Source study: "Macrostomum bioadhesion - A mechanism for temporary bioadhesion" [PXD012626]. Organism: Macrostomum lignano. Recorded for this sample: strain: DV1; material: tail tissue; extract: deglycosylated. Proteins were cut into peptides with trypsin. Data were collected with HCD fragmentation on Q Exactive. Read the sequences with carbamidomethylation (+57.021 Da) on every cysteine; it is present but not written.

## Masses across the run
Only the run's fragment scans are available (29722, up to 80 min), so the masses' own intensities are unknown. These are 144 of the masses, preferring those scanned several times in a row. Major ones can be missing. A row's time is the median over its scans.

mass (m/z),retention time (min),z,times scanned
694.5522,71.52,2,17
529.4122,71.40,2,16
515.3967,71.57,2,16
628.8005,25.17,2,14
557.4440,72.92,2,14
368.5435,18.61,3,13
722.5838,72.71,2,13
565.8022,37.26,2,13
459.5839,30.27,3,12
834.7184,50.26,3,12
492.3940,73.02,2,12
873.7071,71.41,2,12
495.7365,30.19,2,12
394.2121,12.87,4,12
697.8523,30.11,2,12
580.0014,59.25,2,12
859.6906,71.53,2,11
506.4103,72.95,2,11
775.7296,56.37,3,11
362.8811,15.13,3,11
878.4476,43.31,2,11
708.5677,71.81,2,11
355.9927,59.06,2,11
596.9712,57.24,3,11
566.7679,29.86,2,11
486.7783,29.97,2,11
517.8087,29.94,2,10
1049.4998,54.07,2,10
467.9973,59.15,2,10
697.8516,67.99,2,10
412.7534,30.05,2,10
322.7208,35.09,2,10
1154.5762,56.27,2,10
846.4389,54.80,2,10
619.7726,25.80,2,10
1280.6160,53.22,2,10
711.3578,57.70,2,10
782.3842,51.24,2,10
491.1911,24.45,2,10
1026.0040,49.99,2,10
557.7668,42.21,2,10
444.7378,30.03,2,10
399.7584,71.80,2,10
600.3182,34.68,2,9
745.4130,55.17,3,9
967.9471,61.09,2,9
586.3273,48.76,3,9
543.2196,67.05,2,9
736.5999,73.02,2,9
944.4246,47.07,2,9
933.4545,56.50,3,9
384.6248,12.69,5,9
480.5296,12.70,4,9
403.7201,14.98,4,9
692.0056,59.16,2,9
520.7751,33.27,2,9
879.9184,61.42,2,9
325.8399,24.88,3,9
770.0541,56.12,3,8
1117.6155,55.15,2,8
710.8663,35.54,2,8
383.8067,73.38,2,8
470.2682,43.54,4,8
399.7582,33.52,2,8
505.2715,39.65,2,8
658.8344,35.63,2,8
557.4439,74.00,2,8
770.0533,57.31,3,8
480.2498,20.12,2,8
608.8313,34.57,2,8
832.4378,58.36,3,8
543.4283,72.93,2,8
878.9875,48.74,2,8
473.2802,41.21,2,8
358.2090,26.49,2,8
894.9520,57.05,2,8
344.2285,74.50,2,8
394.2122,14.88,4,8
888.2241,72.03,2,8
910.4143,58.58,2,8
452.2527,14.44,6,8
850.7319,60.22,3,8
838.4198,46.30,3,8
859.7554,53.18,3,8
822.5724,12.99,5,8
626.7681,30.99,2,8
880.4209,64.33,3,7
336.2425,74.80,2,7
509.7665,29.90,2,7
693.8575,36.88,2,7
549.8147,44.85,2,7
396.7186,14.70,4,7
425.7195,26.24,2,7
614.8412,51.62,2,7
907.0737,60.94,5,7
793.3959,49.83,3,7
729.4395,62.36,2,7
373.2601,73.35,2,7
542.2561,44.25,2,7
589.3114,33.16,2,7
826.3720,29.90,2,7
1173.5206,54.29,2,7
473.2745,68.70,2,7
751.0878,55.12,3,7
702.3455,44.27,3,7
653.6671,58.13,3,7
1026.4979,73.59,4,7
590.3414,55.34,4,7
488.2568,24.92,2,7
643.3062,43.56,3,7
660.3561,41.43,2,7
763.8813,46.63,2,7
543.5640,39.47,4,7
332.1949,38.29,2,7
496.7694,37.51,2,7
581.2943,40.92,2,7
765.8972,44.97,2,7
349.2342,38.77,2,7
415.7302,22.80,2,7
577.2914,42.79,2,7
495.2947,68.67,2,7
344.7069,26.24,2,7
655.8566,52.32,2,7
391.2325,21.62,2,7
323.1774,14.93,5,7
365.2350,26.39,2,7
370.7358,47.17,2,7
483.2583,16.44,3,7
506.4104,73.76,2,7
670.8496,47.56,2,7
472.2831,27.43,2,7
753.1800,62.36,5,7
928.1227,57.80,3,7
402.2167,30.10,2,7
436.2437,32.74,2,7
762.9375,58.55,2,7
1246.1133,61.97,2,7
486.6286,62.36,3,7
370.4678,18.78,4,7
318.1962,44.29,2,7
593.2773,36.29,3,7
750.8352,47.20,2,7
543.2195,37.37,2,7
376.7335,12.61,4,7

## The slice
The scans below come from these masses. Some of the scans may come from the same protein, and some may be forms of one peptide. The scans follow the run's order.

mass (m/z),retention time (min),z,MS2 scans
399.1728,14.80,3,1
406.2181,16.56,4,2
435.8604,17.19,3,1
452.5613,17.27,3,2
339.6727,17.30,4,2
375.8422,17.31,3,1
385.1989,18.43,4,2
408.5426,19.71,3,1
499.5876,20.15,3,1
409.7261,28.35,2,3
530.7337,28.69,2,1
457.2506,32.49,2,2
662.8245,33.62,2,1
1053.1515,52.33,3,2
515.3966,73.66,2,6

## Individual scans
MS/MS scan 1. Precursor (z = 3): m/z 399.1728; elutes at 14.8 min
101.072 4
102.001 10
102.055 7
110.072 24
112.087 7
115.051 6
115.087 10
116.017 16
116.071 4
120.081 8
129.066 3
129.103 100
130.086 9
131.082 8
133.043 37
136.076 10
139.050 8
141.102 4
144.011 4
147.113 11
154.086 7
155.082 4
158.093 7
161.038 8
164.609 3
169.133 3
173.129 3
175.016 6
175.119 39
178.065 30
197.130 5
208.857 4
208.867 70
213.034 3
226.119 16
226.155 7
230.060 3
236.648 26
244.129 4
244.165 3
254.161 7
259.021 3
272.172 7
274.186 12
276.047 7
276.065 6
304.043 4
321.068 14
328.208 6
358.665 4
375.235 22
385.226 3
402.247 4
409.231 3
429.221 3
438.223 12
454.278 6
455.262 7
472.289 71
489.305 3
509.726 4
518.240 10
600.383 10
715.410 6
Best match: CCCDKPTVR (confidence 0.99)
Fragment annotation: 175.119: y1 | 274.186: y2 | 375.235: y3 | 472.289: y4 | 236.648: y4 2+ | 600.383: y5 | 715.410: y6 | 438.223: y7 2+ | 518.240: y8 2+ | 321.068: b2 | 158.093: y1-NH3 | 454.278: y4-H2O | 455.262: y4-NH3 | 429.221: y7-H2O 2+ | 509.726: y8-NH3 2+ | 133.043: a1 | 112.087: imm(R-NH3)

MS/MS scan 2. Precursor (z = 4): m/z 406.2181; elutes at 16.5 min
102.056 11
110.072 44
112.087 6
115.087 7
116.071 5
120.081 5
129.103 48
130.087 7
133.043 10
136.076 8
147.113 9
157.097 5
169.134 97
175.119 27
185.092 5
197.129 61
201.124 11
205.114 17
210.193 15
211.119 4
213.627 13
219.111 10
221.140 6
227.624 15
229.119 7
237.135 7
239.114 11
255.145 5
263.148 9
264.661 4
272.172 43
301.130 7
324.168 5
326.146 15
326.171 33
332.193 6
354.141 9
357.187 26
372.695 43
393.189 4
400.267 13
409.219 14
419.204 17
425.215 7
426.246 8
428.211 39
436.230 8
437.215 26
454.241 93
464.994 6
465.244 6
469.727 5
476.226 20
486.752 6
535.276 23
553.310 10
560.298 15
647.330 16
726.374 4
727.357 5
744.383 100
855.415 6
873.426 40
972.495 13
Best match: KSTHVPVEPSCKPR (confidence 0.99)
Fragment annotation: 175.119: y1 | 272.172: y2 | 400.267: y3 | 560.298: y4 | 647.330: y5 | 324.168: y5 2+ | 744.383: y6 | 372.695: y6 2+ | 873.426: y7 | 437.215: y7 2+ | 972.495: y8 | 486.752: y8 2+ | 535.276: y9 2+ | 357.187: y9 3+ | 454.241: b4 | 227.624: b4 2+ | 553.310: b5 | 255.145: y2-NH3 | 726.374: y6-H2O | 727.357: y6-NH3 | 855.415: y7-H2O | 428.211: y7-H2O 2+ | 436.230: b4-H2O | 219.111: b4-NH3 2+ | 426.246: a4 | 157.097: PS-CO internal | 169.134: VP-CO internal | 185.092: PS internal | 197.129: VP internal | 201.124: VE-CO internal | 211.119: TH-CO internal | 229.119: VE internal | 237.135: HV internal | 239.114: TH internal | 326.146: STH internal | 326.171: PVE internal | 425.215: STHV internal | 102.056: imm(E) | 110.072: imm(H) | 112.087: imm(R-NH3) | 133.043: imm(C(cam))

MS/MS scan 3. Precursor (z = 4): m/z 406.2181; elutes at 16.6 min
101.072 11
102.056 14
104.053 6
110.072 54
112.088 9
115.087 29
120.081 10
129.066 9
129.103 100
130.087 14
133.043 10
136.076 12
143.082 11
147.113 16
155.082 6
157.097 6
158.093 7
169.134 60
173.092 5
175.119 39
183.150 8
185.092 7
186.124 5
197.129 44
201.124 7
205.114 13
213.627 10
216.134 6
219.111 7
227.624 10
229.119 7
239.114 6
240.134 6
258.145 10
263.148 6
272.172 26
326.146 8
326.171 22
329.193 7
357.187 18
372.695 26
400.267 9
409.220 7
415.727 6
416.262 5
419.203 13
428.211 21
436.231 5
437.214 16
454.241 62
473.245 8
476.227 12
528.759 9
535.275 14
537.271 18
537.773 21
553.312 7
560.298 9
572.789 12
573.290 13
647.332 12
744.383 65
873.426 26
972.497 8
Same precursor as scan 2 and at about the same time. Shared peaks include scan 2's y5, y6, y6 2+, y7, y7 2+, y8, y9 2+ and y9 3+.
Best match: KSTHVPVEPSCKPR (confidence 0.99)
Fragment annotation: 175.119: y1 | 272.172: y2 | 400.267: y3 | 560.298: y4 | 647.332: y5 | 744.383: y6 | 372.695: y6 2+ | 873.426: y7 | 437.214: y7 2+ | 972.497: y8 | 535.275: y9 2+ | 357.187: y9 3+ | 216.134: b2 | 454.241: b4 | 227.624: b4 2+ | 553.312: b5 | 158.093: y1-NH3 | 428.211: y7-H2O 2+ | 436.231: b4-H2O | 219.111: b4-NH3 2+ | 157.097: PS-CO internal | 169.134: VP-CO internal | 185.092: PS internal | 197.129: VP internal | 201.124: VE-CO internal | 229.119: VE internal | 239.114: TH internal | 326.146: STH internal | 326.171: PVE internal | 102.056: imm(E) | 110.072: imm(H) | 112.088: imm(R-NH3) | 133.043: imm(C(cam))

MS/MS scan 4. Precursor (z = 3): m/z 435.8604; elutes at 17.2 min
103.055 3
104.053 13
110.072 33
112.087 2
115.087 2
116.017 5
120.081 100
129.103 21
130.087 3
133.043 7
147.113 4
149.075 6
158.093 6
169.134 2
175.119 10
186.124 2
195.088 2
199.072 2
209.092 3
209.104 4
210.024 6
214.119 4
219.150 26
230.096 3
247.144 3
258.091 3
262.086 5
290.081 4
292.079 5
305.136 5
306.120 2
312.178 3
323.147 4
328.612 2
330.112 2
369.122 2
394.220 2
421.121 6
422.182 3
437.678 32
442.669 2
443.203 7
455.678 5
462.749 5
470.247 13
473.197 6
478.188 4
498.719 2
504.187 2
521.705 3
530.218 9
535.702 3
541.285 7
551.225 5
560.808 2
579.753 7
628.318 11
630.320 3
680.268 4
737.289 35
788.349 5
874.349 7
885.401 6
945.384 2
Best match: FVNAHGEECSR (confidence 0.99)
Fragment annotation: 175.119: y1 | 422.182: y3 | 551.225: y4 | 680.268: y5 | 737.289: y6 | 874.349: y7 | 437.678: y7 2+ | 945.384: y8 | 473.197: y8 2+ | 530.218: y9 2+ | 579.753: y10 2+ | 247.144: b2 | 158.093: y1-NH3 | 521.705: y9-NH3 2+ | 219.150: a2 | 186.124: VN-CO internal | 195.088: HG internal | 209.104: AH internal | 214.119: VN internal | 262.086: EC-CO internal | 290.081: EC internal | 323.147: NAH internal | 110.072: imm(H) | 112.087: imm(R-NH3) | 120.081: imm(F) | 133.043: imm(C(cam))

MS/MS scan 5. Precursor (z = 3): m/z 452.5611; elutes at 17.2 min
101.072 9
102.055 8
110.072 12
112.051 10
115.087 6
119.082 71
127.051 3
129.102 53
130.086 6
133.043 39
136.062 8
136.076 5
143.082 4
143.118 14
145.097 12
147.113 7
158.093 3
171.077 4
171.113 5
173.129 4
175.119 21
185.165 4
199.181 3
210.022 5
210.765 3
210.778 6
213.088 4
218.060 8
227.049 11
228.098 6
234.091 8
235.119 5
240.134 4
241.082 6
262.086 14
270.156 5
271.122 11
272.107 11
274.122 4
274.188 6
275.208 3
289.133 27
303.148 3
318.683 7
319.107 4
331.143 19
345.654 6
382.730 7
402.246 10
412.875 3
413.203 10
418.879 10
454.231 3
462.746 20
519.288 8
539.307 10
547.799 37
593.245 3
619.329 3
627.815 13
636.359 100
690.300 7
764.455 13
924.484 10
Best match: TCGLCKPHQVR (confidence 0.99)
Fragment annotation: 175.119: y1 | 274.188: y2 | 402.246: y3 | 539.307: y4 | 270.156: y4 2+ | 636.359: y5 | 318.683: y5 2+ | 764.455: y6 | 382.730: y6 2+ | 924.484: y7 | 462.746: y7 2+ | 519.288: y8 2+ | 547.799: y9 2+ | 627.815: y10 2+ | 418.879: y10 3+ | 262.086: b2 | 319.107: b3 | 158.093: y1-NH3 | 619.329: y5-NH3 | 454.231: y7-NH3 2+ | 234.091: a2 | 143.118: GL-CO internal | 171.113: GL internal | 218.060: CG internal | 235.119: PH internal | 274.122: LC internal | 289.133: CK internal | 331.143: CGL internal | 101.072: imm(Q) | 110.072: imm(H) | 133.043: imm(C(cam))

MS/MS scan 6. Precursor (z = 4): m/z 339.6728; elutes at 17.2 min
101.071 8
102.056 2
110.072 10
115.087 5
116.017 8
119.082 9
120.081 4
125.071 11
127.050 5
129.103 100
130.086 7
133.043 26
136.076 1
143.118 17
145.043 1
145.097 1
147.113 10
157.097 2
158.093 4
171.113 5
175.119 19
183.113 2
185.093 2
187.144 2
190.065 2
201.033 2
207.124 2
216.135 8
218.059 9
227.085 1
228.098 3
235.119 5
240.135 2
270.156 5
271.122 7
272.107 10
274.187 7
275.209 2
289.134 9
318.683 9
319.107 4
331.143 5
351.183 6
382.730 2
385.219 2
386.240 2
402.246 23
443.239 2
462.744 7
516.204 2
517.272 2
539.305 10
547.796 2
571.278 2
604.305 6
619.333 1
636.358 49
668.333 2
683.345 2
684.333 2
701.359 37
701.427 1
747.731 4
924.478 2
The same neutral mass as scan 5, in a different charge state and at about the same time. The peaks in common include scan 5's y4, y4 2+, y5, y5 2+, y6 2+, y7, y7 2+ and y9 2+.
Best match: TCGLCKPHQVR (confidence 0.99)
Fragment annotation: 175.119: y1 | 274.187: y2 | 402.246: y3 | 539.305: y4 | 270.156: y4 2+ | 636.358: y5 | 318.683: y5 2+ | 382.730: y6 2+ | 924.478: y7 | 462.744: y7 2+ | 547.796: y9 2+ | 319.107: b3 | 158.093: y1-NH3 | 385.219: y3-NH3 | 619.333: y5-NH3 | 331.143: CGL internal | 101.071: imm(Q) | 110.072: imm(H) | 133.043: imm(C(cam))

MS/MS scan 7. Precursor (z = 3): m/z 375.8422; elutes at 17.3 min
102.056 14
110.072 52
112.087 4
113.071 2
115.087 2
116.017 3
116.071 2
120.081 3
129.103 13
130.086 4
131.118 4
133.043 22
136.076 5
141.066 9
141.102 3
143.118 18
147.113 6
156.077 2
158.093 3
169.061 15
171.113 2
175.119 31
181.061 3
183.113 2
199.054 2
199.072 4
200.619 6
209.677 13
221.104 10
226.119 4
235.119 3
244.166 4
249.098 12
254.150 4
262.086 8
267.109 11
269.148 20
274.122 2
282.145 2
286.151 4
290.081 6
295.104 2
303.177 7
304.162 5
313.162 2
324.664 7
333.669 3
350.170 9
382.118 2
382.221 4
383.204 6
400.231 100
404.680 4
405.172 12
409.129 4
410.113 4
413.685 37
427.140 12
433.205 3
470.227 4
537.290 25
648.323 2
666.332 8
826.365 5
Best match: EGLCEHPQR (confidence 0.99)
Fragment annotation: 175.119: y1 | 303.177: y2 | 400.231: y3 | 200.619: y3 2+ | 537.290: y4 | 269.148: y4 2+ | 666.332: y5 | 333.669: y5 2+ | 826.365: y6 | 413.685: y6 2+ | 470.227: y7 2+ | 158.093: y1-NH3 | 286.151: y2-NH3 | 382.221: y3-H2O | 383.204: y3-NH3 | 648.323: y5-H2O | 324.664: y5-H2O 2+ | 404.680: y6-H2O 2+ | 405.172: y6-NH3 2+ | 169.061: b2-H2O | 282.145: b3-H2O | 102.056: a1 | 143.118: GL-CO internal | 171.113: GL internal | 226.119: PQ internal | 235.119: HP internal | 249.098: EH-H2O internal | 262.086: CE-CO internal | 267.109: EH internal | 274.122: LC internal | 290.081: CE internal | 409.129: CEH-H2O internal | 427.140: CEH internal | 110.072: imm(H) | 112.087: imm(R-NH3) | 133.043: imm(C(cam))

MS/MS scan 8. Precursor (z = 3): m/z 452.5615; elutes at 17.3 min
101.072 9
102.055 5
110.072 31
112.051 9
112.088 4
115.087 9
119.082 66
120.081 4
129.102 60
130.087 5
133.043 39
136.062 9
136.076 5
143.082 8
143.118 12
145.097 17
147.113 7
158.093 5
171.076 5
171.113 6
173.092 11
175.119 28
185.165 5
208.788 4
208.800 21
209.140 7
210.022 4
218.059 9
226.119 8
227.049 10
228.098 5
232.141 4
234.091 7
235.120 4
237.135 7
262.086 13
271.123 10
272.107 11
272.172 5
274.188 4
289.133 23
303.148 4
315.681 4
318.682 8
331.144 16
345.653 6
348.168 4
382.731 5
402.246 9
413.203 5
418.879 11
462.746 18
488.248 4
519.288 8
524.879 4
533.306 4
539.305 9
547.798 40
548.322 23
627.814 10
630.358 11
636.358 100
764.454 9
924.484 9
The same neutral mass as scan 6, at another charge and at about the same time. Shared peaks include that scan's y3, y4, y5, y5 2+, y6 2+, y7, y7 2+ and y9 2+.
Best match: TCGLCKPHQVR (confidence 0.99)
Fragment annotation: 175.119: y1 | 274.188: y2 | 402.246: y3 | 539.305: y4 | 636.358: y5 | 318.682: y5 2+ | 764.454: y6 | 382.731: y6 2+ | 924.484: y7 | 462.746: y7 2+ | 519.288: y8 2+ | 547.798: y9 2+ | 627.814: y10 2+ | 418.879: y10 3+ | 262.086: b2 | 158.093: y1-NH3 | 234.091: a2 | 331.144: CGL internal | 101.072: imm(Q) | 110.072: imm(H) | 112.088: imm(R-NH3) | 133.043: imm(C(cam))

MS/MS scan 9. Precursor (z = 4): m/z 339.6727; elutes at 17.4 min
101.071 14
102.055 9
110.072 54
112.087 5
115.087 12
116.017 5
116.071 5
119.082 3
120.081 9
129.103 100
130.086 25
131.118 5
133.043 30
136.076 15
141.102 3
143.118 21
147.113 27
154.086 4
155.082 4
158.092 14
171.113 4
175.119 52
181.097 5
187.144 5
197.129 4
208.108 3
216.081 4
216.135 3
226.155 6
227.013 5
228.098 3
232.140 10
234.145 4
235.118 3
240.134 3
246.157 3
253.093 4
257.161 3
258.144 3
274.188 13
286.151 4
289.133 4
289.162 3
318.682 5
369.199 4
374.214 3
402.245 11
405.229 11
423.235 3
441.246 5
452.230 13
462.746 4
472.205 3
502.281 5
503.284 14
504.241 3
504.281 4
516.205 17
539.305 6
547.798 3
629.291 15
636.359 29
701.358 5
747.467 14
The same neutral mass as scan 5, in a different charge state and at about the same time. Shared peaks include scan 5's y1, y2, y3, y4, y5, y5 2+, y7 2+ and y9 2+.
Best match: TCGLCKPHQVR (confidence 0.99)
Fragment annotation: 175.119: y1 | 274.188: y2 | 402.245: y3 | 539.305: y4 | 636.359: y5 | 318.682: y5 2+ | 462.746: y7 2+ | 547.798: y9 2+ | 158.092: y1-NH3 | 257.161: y2-NH3 | 374.214: y6-NH3 2+ | 101.071: imm(Q) | 110.072: imm(H) | 112.087: imm(R-NH3) | 133.043: imm(C(cam))

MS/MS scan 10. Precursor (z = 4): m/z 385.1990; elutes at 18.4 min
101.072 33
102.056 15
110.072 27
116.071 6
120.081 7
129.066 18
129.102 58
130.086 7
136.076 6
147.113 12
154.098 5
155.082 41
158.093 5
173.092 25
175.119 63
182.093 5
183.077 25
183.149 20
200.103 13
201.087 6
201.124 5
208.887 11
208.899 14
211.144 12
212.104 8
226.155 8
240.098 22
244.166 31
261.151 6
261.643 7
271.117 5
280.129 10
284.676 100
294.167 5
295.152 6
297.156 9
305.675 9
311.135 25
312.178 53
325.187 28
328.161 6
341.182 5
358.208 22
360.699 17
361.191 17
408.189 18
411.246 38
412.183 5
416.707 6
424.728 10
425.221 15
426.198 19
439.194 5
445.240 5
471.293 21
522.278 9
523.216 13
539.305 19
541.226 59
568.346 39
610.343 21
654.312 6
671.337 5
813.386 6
Best match: EGKEDLQQAQVHR (confidence 0.90)
Fragment annotation: 175.119: y1 | 312.178: y2 | 411.246: y3 | 539.305: y4 | 610.343: y5 | 305.675: y5 2+ | 158.093: y1-NH3 | 294.167: y2-H2O | 295.152: y2-NH3 | 522.278: y4-NH3 | 261.643: y4-NH3 2+ | 361.191: y6-NH3 2+ | 425.221: y7-NH3 2+ | 297.156: b3-H2O | 426.198: b4-H2O | 541.226: b5-H2O | 271.117: b5-H2O 2+ | 654.312: b6-H2O | 102.056: a1 | 328.161: QQA internal | 101.072: imm(Q) | 110.072: imm(H)

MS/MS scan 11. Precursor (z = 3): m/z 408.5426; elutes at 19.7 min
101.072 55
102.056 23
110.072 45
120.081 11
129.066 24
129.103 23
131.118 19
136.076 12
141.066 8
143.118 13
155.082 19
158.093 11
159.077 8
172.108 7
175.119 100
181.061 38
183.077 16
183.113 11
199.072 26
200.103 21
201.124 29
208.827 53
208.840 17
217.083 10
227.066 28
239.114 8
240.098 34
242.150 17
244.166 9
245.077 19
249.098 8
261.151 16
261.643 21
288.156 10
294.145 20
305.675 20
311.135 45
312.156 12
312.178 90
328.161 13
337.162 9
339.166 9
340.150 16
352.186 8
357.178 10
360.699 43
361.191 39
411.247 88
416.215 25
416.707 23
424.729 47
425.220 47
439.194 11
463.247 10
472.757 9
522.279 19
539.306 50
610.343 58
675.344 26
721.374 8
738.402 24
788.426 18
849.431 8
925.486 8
Relative to scan 10, the neutral mass is about 314.16 Da lighter. The peaks in common include that scan's y1, y2, y3, y4, y5 and y5 2+.
Best match: EDLQQAQVHR (confidence 0.99)
Fragment annotation: 175.119: y1 | 312.178: y2 | 411.247: y3 | 539.306: y4 | 610.343: y5 | 305.675: y5 2+ | 738.402: y6 | 245.077: b2 | 158.093: y1-NH3 | 522.279: y4-NH3 | 261.643: y4-NH3 2+ | 721.374: y6-NH3 | 361.191: y6-NH3 2+ | 849.431: y7-NH3 | 425.220: y7-NH3 2+ | 227.066: b2-H2O | 340.150: b3-H2O | 102.056: a1 | 217.083: a2 | 172.108: QA-CO internal | 200.103: QA internal | 242.150: LQ internal | 328.161: QQA internal | 357.178: DLQ internal | 101.072: imm(Q) | 110.072: imm(H)

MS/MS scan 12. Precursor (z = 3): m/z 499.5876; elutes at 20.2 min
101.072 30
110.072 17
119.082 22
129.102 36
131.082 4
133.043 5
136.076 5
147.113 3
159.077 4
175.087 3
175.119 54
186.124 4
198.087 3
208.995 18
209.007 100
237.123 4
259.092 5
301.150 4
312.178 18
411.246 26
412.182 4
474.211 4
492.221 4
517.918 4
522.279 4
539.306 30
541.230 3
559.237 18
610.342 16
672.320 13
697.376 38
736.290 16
Best match: DGKEELQSAQVHR (confidence 0.99)
Fragment annotation: 175.119: y1 | 312.178: y2 | 411.246: y3 | 539.306: y4 | 610.342: y5 | 697.376: y6 | 301.150: b3 | 559.237: b5 | 672.320: b6 | 522.279: y4-NH3 | 412.182: b4-H2O | 541.230: b5-H2O | 131.082: SA-CO internal | 159.077: SA internal | 186.124: GK internal | 259.092: EE internal | 101.072: imm(Q) | 110.072: imm(H)

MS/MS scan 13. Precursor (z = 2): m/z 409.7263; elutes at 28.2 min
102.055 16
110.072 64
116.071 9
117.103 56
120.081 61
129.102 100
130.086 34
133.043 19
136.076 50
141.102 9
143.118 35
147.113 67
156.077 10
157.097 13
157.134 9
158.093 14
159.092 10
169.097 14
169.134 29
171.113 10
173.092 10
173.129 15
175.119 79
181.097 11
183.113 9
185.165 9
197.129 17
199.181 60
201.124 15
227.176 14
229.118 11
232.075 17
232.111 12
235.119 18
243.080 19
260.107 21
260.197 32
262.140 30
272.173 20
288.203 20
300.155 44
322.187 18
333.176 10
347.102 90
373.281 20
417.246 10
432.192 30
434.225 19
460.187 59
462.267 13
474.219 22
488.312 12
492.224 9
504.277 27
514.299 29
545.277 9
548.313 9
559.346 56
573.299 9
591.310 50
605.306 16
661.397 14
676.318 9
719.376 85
Best match: VCADLIK (confidence 0.99)
Fragment annotation: 147.113: y1 | 260.197: y2 | 373.281: y3 | 488.312: y4 | 559.346: y5 | 719.376: y6 | 260.107: b2 | 129.102: y1-H2O | 130.086: y1-NH3 | 232.111: a2 | 133.043: imm(C(cam))

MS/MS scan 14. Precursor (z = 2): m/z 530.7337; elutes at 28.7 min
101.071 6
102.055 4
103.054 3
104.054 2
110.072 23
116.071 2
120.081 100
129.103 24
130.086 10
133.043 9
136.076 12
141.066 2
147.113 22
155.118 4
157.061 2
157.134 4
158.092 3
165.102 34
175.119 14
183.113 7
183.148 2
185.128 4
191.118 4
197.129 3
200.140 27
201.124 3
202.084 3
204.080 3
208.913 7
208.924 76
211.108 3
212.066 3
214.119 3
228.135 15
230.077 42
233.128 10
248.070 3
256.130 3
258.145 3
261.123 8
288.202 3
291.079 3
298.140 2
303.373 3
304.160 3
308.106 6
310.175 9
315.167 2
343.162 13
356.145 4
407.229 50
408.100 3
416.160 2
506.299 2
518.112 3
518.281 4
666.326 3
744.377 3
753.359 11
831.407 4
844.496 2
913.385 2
Best match: FCSCVPYK (confidence 0.99)
Fragment annotation: 147.113: y1 | 310.175: y2 | 407.229: y3 | 506.299: y4 | 666.326: y5 | 753.359: y6 | 913.385: y7 | 308.106: b2 | 129.103: y1-H2O | 130.086: y1-NH3 | 408.100: CSC internal | 120.081: imm(F) | 133.043: imm(C(cam)) | 136.076: imm(Y)

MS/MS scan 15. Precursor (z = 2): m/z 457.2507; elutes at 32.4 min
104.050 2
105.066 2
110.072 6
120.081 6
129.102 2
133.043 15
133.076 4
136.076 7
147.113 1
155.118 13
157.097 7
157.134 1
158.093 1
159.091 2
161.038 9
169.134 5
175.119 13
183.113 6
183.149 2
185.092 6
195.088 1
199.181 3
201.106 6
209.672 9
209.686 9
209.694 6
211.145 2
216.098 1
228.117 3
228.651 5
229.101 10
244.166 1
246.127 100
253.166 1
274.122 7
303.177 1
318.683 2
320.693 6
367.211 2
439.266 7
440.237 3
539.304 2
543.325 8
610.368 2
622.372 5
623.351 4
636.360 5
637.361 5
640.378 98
Best match: none found

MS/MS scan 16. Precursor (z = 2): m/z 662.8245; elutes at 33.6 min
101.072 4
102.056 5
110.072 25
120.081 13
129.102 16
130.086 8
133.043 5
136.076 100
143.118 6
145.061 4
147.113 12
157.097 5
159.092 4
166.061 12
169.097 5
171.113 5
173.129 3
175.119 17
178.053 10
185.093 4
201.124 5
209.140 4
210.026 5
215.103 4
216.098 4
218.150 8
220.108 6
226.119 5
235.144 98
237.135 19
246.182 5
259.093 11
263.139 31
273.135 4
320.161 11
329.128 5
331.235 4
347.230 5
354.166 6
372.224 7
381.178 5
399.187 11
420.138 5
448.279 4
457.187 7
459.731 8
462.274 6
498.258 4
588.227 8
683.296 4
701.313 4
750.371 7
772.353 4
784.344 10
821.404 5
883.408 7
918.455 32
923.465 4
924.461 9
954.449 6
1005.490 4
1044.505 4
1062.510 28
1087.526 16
Best match: YVGSPACQMLAK (confidence 0.99)
Fragment annotation: 147.113: y1 | 218.150: y2 | 331.235: y3 | 462.274: y4 | 750.371: y6 | 821.404: y7 | 918.455: y8 | 459.731: y8 2+ | 1005.490: y9 | 1062.510: y10 | 263.139: b2 | 320.161: b3 | 129.102: y1-H2O | 130.086: y1-NH3 | 201.124: y2-NH3 | 1044.505: y10-H2O | 235.144: a2 | 145.061: GS internal | 157.097: VG internal | 169.097: PA internal | 185.093: SP internal | 329.128: PAC internal | 420.138: CQM internal | 457.187: PACQ internal | 588.227: PACQM internal | 701.313: PACQML internal | 101.072: imm(Q) | 133.043: imm(C(cam)) | 136.076: imm(Y)
Probable co-eluting peptide: EEIAVTGSGCFR (2+, m/z 663.31): 175.119: y1 | 259.093: b2 | 683.296: y6 | 784.344: y7 | 883.408: y8 | 954.449: y9

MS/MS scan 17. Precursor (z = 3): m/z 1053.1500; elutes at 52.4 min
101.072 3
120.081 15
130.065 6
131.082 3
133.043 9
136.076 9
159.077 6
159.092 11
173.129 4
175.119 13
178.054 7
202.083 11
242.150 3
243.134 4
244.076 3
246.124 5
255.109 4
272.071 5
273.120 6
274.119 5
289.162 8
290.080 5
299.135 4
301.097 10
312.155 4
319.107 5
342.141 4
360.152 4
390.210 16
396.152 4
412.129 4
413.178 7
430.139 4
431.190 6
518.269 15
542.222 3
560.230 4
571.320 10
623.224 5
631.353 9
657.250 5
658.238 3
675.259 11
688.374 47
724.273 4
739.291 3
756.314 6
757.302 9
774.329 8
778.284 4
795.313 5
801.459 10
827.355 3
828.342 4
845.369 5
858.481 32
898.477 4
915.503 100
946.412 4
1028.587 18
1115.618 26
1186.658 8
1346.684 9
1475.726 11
Best match: no reliable match

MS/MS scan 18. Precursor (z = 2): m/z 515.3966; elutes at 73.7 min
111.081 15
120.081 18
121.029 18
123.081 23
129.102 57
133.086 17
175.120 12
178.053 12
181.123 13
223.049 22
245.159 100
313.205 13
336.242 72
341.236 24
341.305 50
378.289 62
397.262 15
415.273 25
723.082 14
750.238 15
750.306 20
Best match: unassigned

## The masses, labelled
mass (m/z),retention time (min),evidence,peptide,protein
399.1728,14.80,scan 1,CCCDKPTVR,GON domain-containing protein (A0A1I8G1P9)
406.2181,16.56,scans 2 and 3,KSTHVPVEPSCKPR,GON domain-containing protein (A0A1I8G1P9)
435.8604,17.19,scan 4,FVNAHGEECSR,GON domain-containing protein (A0A1I8G1P9)
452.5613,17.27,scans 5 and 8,TCGLCKPHQVR,GON domain-containing protein (A0A1I8G1P9)
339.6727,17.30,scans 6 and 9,TCGLCKPHQVR,GON domain-containing protein (A0A1I8G1P9)
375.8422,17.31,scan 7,EGLCEHPQR,GON domain-containing protein (A0A1I8G1P9)
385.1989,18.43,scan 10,EGKEDLQQAQVHR,Small ribosomal subunit protein uS10 (A0A1I8I2Q5)
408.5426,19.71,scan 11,EDLQQAQVHR,Small ribosomal subunit protein uS10 (A0A1I8I2Q5)
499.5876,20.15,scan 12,DGKEELQSAQVHR,a variant or close relative of Small ribosomal subunit protein uS10 (A0A1I8I2Q5)
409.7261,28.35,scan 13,VCADLIK,Small ribosomal subunit protein uS10 (A0A1I8I2Q5)
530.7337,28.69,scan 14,FCSCVPYK,GON domain-containing protein (A0A1I8G1P9)
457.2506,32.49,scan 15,unassigned,-
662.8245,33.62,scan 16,YVGSPACQMLAK,GON domain-containing protein (A0A1I8G1P9)
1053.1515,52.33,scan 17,unassigned,-
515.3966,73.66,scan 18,unassigned,-

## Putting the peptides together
- Scans 1, 2, 3, 4, 5, 6, 7, 8, 9, 14 and 16: 7 peptides of GON domain-containing protein (A0A1I8G1P9). These scans cover residues 1654-1662, 2500-2513, 2617-2628, 3304-3311, 3379-3387, 3783-3793 and 3830-3840 of its 4800 residues.
- Scans 10, 11, 12 and 13: 4 peptides of Small ribosomal subunit protein uS10 (A0A1I8I2Q5) or of its close relatives.